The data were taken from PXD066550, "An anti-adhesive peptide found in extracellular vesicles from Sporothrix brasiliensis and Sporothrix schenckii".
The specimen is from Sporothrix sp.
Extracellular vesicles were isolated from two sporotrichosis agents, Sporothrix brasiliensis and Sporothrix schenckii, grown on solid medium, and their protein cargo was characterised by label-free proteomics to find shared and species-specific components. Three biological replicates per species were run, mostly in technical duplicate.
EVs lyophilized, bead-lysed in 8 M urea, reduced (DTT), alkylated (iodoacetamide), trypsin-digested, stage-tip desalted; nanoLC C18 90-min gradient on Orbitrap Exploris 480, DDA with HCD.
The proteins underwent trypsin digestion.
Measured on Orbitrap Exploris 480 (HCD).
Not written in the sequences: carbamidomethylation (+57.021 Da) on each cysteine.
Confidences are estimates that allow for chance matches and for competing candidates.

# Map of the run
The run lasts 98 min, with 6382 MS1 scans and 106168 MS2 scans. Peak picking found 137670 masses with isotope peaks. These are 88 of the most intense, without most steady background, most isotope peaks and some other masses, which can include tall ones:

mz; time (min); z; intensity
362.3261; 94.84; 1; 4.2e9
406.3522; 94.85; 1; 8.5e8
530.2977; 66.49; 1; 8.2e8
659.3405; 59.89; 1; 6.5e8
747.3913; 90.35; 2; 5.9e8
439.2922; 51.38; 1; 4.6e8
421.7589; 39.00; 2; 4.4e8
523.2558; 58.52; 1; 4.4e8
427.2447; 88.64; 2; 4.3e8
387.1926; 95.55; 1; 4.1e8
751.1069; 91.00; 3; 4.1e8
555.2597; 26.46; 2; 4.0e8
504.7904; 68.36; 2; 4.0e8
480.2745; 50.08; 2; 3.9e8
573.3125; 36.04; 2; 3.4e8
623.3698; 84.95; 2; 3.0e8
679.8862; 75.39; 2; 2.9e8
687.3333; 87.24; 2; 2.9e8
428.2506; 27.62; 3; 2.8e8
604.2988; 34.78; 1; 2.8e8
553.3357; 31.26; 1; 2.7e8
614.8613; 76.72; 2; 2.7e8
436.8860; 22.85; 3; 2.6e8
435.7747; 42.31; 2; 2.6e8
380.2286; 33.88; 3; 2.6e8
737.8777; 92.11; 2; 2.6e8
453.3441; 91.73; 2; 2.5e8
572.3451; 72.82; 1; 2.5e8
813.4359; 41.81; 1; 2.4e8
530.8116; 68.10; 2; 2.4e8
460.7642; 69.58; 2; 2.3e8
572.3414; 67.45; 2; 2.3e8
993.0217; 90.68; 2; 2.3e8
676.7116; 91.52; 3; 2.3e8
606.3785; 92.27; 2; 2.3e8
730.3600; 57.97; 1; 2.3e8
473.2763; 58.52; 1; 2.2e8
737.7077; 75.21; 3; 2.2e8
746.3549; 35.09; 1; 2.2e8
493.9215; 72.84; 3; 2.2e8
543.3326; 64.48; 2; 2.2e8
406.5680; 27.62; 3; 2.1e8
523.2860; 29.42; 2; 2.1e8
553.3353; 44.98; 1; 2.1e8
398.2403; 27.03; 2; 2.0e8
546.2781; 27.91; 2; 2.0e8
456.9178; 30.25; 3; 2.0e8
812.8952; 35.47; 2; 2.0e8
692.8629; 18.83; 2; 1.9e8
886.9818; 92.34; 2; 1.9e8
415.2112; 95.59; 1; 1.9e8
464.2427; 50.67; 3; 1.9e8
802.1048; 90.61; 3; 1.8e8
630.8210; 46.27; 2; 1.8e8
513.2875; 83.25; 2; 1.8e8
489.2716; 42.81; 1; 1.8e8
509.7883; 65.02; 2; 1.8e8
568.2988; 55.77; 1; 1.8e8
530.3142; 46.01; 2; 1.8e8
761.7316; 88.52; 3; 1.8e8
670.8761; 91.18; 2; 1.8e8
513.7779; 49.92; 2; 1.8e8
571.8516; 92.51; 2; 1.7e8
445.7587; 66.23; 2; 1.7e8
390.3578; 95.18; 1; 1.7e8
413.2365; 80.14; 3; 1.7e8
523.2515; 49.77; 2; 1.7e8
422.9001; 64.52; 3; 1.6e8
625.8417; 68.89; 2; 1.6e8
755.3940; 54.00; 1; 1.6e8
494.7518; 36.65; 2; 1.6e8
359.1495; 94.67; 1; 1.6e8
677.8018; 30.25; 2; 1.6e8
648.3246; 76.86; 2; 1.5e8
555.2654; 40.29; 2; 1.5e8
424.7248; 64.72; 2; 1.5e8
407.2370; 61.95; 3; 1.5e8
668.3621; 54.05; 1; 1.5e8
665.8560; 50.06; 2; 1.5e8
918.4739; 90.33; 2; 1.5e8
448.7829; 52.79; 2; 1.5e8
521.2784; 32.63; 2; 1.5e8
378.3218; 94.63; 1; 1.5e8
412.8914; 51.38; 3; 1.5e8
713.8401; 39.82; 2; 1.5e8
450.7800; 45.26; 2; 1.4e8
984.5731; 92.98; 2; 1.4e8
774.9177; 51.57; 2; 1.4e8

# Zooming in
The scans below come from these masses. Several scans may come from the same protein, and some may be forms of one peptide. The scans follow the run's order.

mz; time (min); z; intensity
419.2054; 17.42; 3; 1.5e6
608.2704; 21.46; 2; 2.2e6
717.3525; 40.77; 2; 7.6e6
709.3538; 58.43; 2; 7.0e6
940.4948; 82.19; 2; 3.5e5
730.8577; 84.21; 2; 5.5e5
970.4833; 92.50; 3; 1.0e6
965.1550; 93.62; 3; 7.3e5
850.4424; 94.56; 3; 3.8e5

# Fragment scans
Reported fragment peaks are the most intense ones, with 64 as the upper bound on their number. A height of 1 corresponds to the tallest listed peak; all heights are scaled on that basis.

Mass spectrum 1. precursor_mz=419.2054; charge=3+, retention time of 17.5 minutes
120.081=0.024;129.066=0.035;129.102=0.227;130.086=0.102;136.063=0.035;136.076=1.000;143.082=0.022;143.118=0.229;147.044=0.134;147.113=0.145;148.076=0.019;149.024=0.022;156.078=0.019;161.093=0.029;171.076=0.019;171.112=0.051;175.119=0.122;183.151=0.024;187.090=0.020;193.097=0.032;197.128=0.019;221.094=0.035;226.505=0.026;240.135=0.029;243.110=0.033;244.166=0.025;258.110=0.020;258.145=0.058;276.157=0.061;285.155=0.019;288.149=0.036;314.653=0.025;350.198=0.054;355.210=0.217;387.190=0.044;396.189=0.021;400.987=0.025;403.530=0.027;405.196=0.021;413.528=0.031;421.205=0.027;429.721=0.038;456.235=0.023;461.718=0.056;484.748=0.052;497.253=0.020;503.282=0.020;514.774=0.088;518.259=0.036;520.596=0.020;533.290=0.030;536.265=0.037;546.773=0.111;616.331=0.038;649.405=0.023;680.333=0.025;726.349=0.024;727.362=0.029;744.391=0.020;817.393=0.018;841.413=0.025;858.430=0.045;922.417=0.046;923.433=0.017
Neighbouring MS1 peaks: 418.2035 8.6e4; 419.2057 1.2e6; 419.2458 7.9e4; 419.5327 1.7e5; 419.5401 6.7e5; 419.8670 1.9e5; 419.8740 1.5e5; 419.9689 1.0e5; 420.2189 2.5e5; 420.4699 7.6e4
Suggested sequence: YGLNQM[Oxidation]KEEK
Confidence: firm
Not ruled out: none
Source protein: Plasma membrane ATPase (PMA1_2, A0ABP0DGQ8, Sporothrix epigloea)
Assigned peaks:
136.076,imm(Y)
143.118,int(GL-CO)
129.102,y1-H2O
147.113,y1
546.773,y9^2
130.086,y1-NH3
514.774,y9-CH4SO^2
276.157,y2
258.145,y2-H2O
461.718,y7^2
171.112,int(GL)
922.417,y7
858.430,y7-CH4SO
387.190,y3-H2O
429.721,y7-CH4SO^2
616.331,y5-CH4SO
518.259,y8^2
221.094,b2
243.110,int(NQ)
193.097,a2
413.528,p-NH3^3
533.290,y4
680.333,y5
405.196,y3
396.189,y6-NH3^2
744.391,y6-CH4SO
285.155,int(GLN)

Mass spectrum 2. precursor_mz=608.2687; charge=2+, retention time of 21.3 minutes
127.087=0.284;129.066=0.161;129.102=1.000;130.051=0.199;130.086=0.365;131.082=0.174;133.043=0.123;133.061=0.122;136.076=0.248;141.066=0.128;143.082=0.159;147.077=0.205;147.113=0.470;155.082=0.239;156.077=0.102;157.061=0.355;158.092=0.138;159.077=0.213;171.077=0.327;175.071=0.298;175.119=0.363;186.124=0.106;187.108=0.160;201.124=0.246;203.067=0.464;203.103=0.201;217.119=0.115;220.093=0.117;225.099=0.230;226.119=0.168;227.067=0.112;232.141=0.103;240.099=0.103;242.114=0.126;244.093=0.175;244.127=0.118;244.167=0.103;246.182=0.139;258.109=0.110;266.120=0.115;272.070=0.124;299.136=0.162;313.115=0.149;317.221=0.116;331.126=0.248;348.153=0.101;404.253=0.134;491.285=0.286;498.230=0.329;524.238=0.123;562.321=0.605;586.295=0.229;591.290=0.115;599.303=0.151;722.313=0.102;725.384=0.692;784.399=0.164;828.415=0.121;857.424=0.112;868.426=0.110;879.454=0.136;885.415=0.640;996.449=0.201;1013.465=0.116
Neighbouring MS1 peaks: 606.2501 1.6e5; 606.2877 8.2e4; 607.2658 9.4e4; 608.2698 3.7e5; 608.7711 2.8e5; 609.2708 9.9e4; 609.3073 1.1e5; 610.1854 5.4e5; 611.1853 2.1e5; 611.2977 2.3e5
Suggested sequence: SDQCYASSAVK
Confidence: firm
Not ruled out: none
Source protein: Plasma membrane ATPase (PMA1_2, A0ABP0DGQ8, Sporothrix epigloea)
Assigned peaks:
129.102,y1-H2O
725.384,y7
885.415,y8
562.321,y6
147.113,y1
203.067,b2
130.086,y1-NH3
498.230,y9-H2O^2
175.071,a2
491.285,y5
136.076,imm(Y)
331.126,b3
996.449,y9-NH3
313.115,b3-H2O
246.182,y2
404.253,y4
133.043,imm(C(cam))
1013.465,y9
317.221,y3

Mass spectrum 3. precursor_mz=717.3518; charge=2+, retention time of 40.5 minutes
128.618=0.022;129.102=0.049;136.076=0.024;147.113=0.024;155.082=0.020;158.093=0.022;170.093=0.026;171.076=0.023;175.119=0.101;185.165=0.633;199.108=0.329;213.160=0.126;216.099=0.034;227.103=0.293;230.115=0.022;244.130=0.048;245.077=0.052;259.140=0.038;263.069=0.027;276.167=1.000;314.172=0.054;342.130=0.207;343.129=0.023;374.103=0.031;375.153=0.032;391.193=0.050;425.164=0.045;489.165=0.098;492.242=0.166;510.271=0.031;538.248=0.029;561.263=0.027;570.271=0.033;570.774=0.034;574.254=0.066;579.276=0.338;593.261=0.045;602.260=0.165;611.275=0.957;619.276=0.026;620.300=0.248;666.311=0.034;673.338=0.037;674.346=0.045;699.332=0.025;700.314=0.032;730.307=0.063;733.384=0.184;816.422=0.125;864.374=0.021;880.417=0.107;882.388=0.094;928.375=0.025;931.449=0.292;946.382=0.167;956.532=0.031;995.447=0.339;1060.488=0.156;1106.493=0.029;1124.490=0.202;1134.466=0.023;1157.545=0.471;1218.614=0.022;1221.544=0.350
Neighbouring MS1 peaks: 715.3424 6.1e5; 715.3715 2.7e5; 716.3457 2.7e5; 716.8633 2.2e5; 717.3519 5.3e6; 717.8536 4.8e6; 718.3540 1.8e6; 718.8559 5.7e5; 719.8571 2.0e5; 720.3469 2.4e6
Suggested sequence: VIPEDM[Oxidation]LQTDTR
Confidence: firm
Not ruled out: none
Source protein: Plasma membrane ATPase (PMA1_2, A0ABP0DGQ8, Sporothrix epigloea)
Assigned peaks:
276.167,y2
611.275,y10^2
185.165,a2
1157.545,y10-CH4SO
1221.544,y10
995.447,y8
579.276,y10-CH4SO^2
199.108,int(PE-CO)
227.103,int(PE)
931.449,y8-CH4SO
620.300,y5
342.130,int(PED)
1124.490,y9
733.384,y6
492.242,y4
1060.488,y9-CH4SO
213.160,b2
816.422,y7-CH4SO
880.417,y7
175.119,y1
489.165,int(PEDM[Oxidation])
730.307,int(PEDM[Oxidation]LQ)
245.077,int(ED)
391.193,y3
259.140,y2-NH3
263.069,int(DM[Oxidation])
158.093,y1-NH3
230.115,int(QT)

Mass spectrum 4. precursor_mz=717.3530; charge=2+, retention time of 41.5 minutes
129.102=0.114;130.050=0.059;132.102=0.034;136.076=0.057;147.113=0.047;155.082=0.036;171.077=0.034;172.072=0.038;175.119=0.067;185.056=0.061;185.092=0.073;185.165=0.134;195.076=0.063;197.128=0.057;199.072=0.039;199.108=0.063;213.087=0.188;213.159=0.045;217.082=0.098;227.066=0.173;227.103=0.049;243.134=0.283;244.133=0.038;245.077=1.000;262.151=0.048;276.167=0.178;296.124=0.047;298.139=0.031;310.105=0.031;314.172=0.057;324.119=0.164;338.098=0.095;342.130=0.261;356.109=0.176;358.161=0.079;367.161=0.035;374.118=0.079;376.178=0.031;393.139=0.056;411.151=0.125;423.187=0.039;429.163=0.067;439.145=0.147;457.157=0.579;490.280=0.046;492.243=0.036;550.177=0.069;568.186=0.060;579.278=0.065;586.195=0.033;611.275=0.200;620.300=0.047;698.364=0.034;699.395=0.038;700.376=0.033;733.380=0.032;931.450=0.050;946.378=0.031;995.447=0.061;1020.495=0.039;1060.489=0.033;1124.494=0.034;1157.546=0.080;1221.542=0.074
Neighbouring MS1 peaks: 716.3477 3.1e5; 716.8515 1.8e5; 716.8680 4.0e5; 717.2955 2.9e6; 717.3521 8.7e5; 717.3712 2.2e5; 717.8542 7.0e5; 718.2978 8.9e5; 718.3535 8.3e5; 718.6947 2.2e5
Same precursor as scan 3. Recurring here: scan 3's y2, y4, y5, y6, y8, y9, y10 and y10^2.
Suggested sequence: VIPEDM[Oxidation]LQTDTR
Confidence: good
Not ruled out: none
Source protein: Plasma membrane ATPase (PMA1_2, A0ABP0DGQ8, Sporothrix epigloea)
Assigned peaks:
611.275,y10^2
276.167,y2
185.165,a2
1157.546,y10-CH4SO
1221.542,y10
175.119,y1
579.278,y10-CH4SO^2
995.447,y8
931.450,y8-CH4SO
620.300,y5
213.159,b2
492.243,y4
1124.494,y9
1060.489,y9-CH4SO
733.380,y6

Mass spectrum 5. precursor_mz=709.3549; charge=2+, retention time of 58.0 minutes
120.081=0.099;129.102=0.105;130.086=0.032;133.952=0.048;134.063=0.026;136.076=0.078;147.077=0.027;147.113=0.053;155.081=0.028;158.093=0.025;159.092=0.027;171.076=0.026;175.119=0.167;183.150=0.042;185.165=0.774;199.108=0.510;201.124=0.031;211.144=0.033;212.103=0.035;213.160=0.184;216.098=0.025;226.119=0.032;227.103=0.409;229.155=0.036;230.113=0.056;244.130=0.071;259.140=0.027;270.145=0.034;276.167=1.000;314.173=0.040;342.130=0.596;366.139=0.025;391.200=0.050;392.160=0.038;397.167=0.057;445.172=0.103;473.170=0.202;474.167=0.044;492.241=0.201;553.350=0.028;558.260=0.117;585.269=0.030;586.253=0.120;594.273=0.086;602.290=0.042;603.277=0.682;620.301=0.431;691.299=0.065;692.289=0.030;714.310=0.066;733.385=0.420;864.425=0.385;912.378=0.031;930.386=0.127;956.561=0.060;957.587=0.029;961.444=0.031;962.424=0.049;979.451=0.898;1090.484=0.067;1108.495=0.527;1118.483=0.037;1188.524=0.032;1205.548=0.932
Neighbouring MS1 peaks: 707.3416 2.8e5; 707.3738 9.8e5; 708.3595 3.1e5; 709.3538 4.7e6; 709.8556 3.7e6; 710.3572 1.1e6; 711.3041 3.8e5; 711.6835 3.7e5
Compared with scan 3, the neutral mass is about 15.99 Da lighter. Recurring here: scan 3's b2, y1, y2, y4, y5 and y6. Shifted by that mass, divided by the ion's charge: scan 3's y7 to 864.425, y8 to 979.451, y9 to 1108.495, y10 to 1205.548, y10^2 to 603.277.
Suggested sequence: VIPEDMLQTDTR
Confidence: firm
Not ruled out: none
Source protein: Plasma membrane ATPase (PMA1_2, A0ABP0DGQ8, Sporothrix epigloea)
Assigned peaks:
276.167,y2
1205.548,y10
979.451,y8
185.165,a2
603.277,y10^2
342.130,int(PED)
1108.495,y9
199.108,int(PE-CO)
620.301,y5
733.385,y6
227.103,int(PE)
864.425,y7
473.170,int(PEDM)
492.241,y4
213.160,b2
175.119,y1
586.253,int(PEDML)
594.273,y10-H2O^2
1090.484,y9-H2O
714.310,int(PEDMLQ)
230.113,int(QT)
962.424,y8-NH3
183.150,int(IP-CO)
602.290,y5-H2O
212.103,int(QT-H2O)
211.144,int(IP)
1188.524,y10-NH3
961.444,y8-H2O
259.140,y2-NH3
158.093,y1-NH3

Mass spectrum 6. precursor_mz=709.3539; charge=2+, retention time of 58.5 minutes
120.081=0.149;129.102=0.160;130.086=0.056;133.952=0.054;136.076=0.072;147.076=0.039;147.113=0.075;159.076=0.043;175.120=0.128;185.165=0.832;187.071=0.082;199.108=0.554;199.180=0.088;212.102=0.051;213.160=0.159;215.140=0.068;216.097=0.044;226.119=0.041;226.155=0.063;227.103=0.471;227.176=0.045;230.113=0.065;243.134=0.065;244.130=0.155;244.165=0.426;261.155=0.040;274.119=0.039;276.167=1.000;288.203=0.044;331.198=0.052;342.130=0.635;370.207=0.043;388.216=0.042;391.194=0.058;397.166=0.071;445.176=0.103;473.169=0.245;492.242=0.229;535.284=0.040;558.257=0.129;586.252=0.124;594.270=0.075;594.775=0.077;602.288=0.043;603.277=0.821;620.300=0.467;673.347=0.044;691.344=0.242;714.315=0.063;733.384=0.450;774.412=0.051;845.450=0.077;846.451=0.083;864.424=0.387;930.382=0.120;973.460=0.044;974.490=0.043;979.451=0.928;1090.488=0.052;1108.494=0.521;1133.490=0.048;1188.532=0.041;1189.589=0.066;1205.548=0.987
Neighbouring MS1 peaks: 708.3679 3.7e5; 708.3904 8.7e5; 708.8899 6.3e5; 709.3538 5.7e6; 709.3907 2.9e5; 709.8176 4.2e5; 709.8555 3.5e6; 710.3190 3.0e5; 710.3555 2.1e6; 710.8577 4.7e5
Same precursor as scan 5. Shared peaks include that scan's y4, y5, y6, y7, y8, y9, y10 and y10^2.
Suggested sequence: VIPEDMLQTDTR
Confidence: firm
Not ruled out: none
Source protein: Plasma membrane ATPase (PMA1_2, A0ABP0DGQ8, Sporothrix epigloea)
Assigned peaks:
276.167,y2
1205.548,y10
979.451,y8
185.165,a2
603.277,y10^2
342.130,int(PED)
199.108,int(PE-CO)
1108.494,y9
227.103,int(PE)
620.300,y5
733.384,y6
864.424,y7
473.169,int(PEDM)
492.242,y4
213.160,b2
175.120,y1
586.252,int(PEDML)
594.775,y10-H2O^2 M+1
594.270,y10-H2O^2
230.113,int(QT)
714.315,int(PEDMLQ)
391.194,y3
1090.488,y9-H2O
212.102,int(QT-H2O)
602.288,y5-H2O
1188.532,y10-NH3

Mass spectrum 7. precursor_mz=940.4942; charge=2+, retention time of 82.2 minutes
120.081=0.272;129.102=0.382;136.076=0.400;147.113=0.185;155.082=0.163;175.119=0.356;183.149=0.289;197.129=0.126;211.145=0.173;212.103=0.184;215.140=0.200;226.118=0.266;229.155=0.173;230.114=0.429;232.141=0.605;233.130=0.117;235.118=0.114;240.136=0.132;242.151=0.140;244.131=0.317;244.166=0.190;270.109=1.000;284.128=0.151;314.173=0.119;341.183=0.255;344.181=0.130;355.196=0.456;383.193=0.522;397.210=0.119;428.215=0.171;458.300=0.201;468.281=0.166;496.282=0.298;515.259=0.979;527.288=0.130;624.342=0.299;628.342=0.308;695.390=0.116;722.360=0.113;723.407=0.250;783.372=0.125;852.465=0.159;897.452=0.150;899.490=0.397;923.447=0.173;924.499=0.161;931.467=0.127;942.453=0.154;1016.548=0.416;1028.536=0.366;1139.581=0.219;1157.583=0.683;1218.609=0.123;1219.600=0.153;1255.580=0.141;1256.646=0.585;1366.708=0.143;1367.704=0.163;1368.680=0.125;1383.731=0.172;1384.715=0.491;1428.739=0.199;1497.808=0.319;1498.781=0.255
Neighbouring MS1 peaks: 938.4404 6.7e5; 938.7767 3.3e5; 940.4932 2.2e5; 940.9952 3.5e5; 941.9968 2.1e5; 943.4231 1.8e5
Suggested sequence: PGDILQVEEGTIIPADGR
Confidence: firm
Not ruled out: none
Source protein: Plasma membrane ATPase (PMA1_2, A0ABP0DGQ8, Sporothrix epigloea)
Assigned peaks:
270.109,b3
515.259,y5
1157.583,y11
232.141,y2
1256.646,y12
383.193,b4
1384.715,y13
355.196,a4
899.490,y9
1028.536,y10
175.119,y1
1497.808,y14
628.342,y6
624.342,b6
496.282,b5
183.149,int(IP-CO)
723.407,b7
215.140,int(TI)
211.145,int(IP)
468.281,a5
155.082,b2
1367.704,y13-NH3
1366.708,y13-H2O
242.151,int(LQ)
197.129,int(TI-H2O)
397.210,int(IPAD)

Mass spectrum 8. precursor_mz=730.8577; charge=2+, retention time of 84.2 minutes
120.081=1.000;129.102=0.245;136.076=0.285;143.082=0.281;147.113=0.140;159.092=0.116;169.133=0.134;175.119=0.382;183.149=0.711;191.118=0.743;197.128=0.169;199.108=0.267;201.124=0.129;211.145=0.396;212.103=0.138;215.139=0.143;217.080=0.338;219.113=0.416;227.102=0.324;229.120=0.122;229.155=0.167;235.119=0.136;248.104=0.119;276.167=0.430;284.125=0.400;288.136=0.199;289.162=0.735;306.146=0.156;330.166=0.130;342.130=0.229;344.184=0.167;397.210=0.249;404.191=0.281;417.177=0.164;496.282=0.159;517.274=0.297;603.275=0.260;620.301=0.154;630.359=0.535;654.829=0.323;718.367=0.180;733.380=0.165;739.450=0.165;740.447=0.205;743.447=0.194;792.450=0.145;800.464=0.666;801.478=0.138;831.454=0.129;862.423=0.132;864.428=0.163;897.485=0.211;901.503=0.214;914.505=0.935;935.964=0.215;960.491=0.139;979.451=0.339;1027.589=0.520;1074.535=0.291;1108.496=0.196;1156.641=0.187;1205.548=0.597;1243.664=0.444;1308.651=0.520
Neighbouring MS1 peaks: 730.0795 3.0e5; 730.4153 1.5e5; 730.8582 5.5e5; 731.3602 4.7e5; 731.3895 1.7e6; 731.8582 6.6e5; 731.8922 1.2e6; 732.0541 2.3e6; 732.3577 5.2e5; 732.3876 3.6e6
Against scan 5, the neutral mass is about 43.01 Da heavier. Shared peaks include that scan's y2, y5, y6, y7, y8, y9, y10 and y10^2.
Suggested sequence: [Carbamyl]-VIPEDMLQTDTR
Confidence: good
Not ruled out: none
Source protein: Plasma membrane ATPase (PMA1_2, A0ABP0DGQ8, Sporothrix epigloea)
Assigned peaks:
1205.548,y10
276.167,y2
175.119,y1
979.451,y8
143.082,b1
603.275,y10^2
1108.496,y9
733.380,y6
864.428,y7
620.301,y5

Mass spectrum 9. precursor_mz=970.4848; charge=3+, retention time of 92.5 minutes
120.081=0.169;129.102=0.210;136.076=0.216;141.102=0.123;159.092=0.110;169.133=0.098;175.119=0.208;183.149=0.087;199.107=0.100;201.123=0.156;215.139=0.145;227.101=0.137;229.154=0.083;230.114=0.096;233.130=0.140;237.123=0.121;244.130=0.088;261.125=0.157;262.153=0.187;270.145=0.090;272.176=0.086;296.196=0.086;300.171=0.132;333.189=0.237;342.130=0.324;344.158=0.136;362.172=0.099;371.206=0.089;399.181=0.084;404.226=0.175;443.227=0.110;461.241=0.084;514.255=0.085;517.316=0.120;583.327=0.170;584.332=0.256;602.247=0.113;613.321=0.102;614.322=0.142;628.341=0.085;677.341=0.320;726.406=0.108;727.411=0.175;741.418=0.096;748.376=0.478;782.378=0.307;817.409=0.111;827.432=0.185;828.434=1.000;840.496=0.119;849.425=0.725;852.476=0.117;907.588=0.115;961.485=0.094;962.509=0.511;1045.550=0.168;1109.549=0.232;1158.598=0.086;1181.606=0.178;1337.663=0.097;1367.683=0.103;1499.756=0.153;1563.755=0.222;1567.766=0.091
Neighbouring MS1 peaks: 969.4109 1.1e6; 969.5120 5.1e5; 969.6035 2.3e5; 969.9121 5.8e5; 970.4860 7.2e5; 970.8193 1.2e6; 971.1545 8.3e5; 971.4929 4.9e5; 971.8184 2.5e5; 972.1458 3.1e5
Suggested sequence: LSLSEPYTVAGVEPEDLM[Oxidation]LTACLAASR
Confidence: firm
Not ruled out: none
Source protein: Plasma membrane ATPase (PMA1_2, A0ABP0DGQ8, Sporothrix epigloea)
Assigned peaks:
849.425,y8
962.509,y9
748.376,y7
342.130,int(PED)
677.341,y6
782.378,y14^2
333.189,y3
1109.549,y10
1563.755,y14
136.076,imm(Y)
175.119,y1
262.153,y2
404.226,y4
1045.550,y10-CH4SO
201.123,b2
1499.756,y14-CH4SO
344.158,int(PYT-H2O)
517.316,y5
602.247,int(PEDLM[Oxidation])
362.172,int(PYT)
1337.663,y12
230.114,int(AAS)
296.196,b3-H2O
461.241,int(PYTV)

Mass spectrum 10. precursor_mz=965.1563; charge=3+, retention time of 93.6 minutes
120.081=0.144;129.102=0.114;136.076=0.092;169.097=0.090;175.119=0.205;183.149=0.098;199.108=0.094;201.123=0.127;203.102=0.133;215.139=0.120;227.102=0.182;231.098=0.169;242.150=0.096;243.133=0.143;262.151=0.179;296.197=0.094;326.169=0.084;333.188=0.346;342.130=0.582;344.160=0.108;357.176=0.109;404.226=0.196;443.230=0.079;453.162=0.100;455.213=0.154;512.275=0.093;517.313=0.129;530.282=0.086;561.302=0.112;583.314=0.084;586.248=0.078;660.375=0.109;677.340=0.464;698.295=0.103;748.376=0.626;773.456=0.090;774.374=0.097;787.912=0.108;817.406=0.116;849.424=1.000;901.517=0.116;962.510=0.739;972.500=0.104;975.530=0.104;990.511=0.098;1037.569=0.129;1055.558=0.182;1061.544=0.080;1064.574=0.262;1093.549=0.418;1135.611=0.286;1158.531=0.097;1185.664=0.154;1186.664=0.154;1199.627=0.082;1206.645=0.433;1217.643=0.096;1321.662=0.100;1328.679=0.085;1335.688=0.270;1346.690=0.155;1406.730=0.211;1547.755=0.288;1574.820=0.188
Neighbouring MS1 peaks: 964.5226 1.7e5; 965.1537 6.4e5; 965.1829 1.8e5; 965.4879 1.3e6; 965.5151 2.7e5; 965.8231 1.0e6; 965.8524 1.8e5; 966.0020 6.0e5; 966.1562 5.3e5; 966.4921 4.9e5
Relative to scan 9, the neutral mass is about 15.99 Da lighter. Recurring here: that scan's y2, y3, y4, y5, y6, y7, y8 and y9. Moved by the same mass, divided by the ion's charge: that scan's y10 to 1093.549, y12 to 1321.662, y14 to 1547.755, y14^2 to 774.374.
Suggested sequence: LSLSEPYTVAGVEPEDLMLTACLAASR
Confidence: good
Not ruled out: none
Source protein: Plasma membrane ATPase (PMA1_2, A0ABP0DGQ8, Sporothrix epigloea)
Assigned peaks:
849.424,y8
962.510,y9
748.376,y7
342.130,int(PED)
677.340,y6
1093.549,y10
333.188,y3
1547.755,y14
175.119,y1
404.226,y4
227.102,int(EP)
262.151,y2
1346.690,b13
455.213,int(VEPE)
517.313,y5
201.123,b2
215.139,int(LT)
357.176,int(AGVE)
972.500,b9-H2O
1321.662,y12
990.511,b9
774.374,y14^2
1217.643,b12
296.197,b3-H2O
199.108,int(EP-CO)
512.275,b5-H2O
136.076,imm(Y)
530.282,b5
1328.679,b13-H2O
326.169,int(VEP)
1199.627,b12-H2O
1061.544,b10

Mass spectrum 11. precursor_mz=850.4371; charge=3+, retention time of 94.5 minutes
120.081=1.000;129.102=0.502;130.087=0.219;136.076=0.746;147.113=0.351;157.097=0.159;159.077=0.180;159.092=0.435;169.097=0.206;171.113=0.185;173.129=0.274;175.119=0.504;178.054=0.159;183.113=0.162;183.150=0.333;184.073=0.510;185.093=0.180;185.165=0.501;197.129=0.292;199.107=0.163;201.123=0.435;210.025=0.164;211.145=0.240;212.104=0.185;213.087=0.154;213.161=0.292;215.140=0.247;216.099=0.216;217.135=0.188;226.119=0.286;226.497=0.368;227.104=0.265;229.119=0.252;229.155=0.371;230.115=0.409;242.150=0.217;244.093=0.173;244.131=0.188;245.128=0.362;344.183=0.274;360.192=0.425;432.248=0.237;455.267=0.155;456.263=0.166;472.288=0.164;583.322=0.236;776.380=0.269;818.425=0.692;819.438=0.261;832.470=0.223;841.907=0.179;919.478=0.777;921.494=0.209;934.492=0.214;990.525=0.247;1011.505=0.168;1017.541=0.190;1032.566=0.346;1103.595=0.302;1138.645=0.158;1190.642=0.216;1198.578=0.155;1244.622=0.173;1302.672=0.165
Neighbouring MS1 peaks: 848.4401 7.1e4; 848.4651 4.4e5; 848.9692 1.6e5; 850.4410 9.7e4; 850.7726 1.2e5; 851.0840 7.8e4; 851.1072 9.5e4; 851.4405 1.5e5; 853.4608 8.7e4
Suggested sequence: IVTEDAFLQVDQSAITGESLAVDK
Confidence: good
Not ruled out: none
Source protein: Plasma membrane ATPase (PMA1_2, A0ABP0DGQ8, Sporothrix epigloea)
Assigned peaks:
120.081,imm(F)
919.478,y9
818.425,y8
129.102,y1-H2O
185.165,a2
147.113,y1
1032.566,y10
1103.595,y11
213.161,b2
344.183,y3-NH3
776.380,b7
432.248,y4
130.087,y1-NH3
1190.642,y12
1017.541,b9
244.131,y2-H2O

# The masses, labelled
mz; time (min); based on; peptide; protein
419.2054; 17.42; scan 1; YGLNQM[Oxidation]KEEK; Plasma membrane ATPase (A0ABP0DGQ8)
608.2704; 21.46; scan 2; SDQCYASSAVK; Plasma membrane ATPase (A0ABP0DGQ8)
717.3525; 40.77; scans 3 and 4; VIPEDM[Oxidation]LQTDTR; Plasma membrane ATPase (A0ABP0DGQ8)
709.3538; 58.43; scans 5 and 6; VIPEDMLQTDTR; Plasma membrane ATPase (A0ABP0DGQ8)
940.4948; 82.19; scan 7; PGDILQVEEGTIIPADGR; Plasma membrane ATPase (A0ABP0DGQ8)
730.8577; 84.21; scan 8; [Carbamyl]-VIPEDMLQTDTR; Plasma membrane ATPase (A0ABP0DGQ8)
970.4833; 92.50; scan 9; LSLSEPYTVAGVEPEDLM[Oxidation]LTACLAASR; Plasma membrane ATPase (A0ABP0DGQ8)
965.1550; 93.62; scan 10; LSLSEPYTVAGVEPEDLMLTACLAASR; Plasma membrane ATPase (A0ABP0DGQ8)
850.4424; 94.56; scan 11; IVTEDAFLQVDQSAITGESLAVDK; Plasma membrane ATPase (A0ABP0DGQ8)

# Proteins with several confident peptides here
- Scans 1, 2, 3, 4, 5, 6, 7, 8, 9, 10 and 11: 6 peptides of Plasma membrane ATPase (PMA1_2, A0ABP0DGQ8, Sporothrix epigloea). These scans cover residues 80-91, 106-115, 204-245, 248-258 and 394-420 of its 927 residues.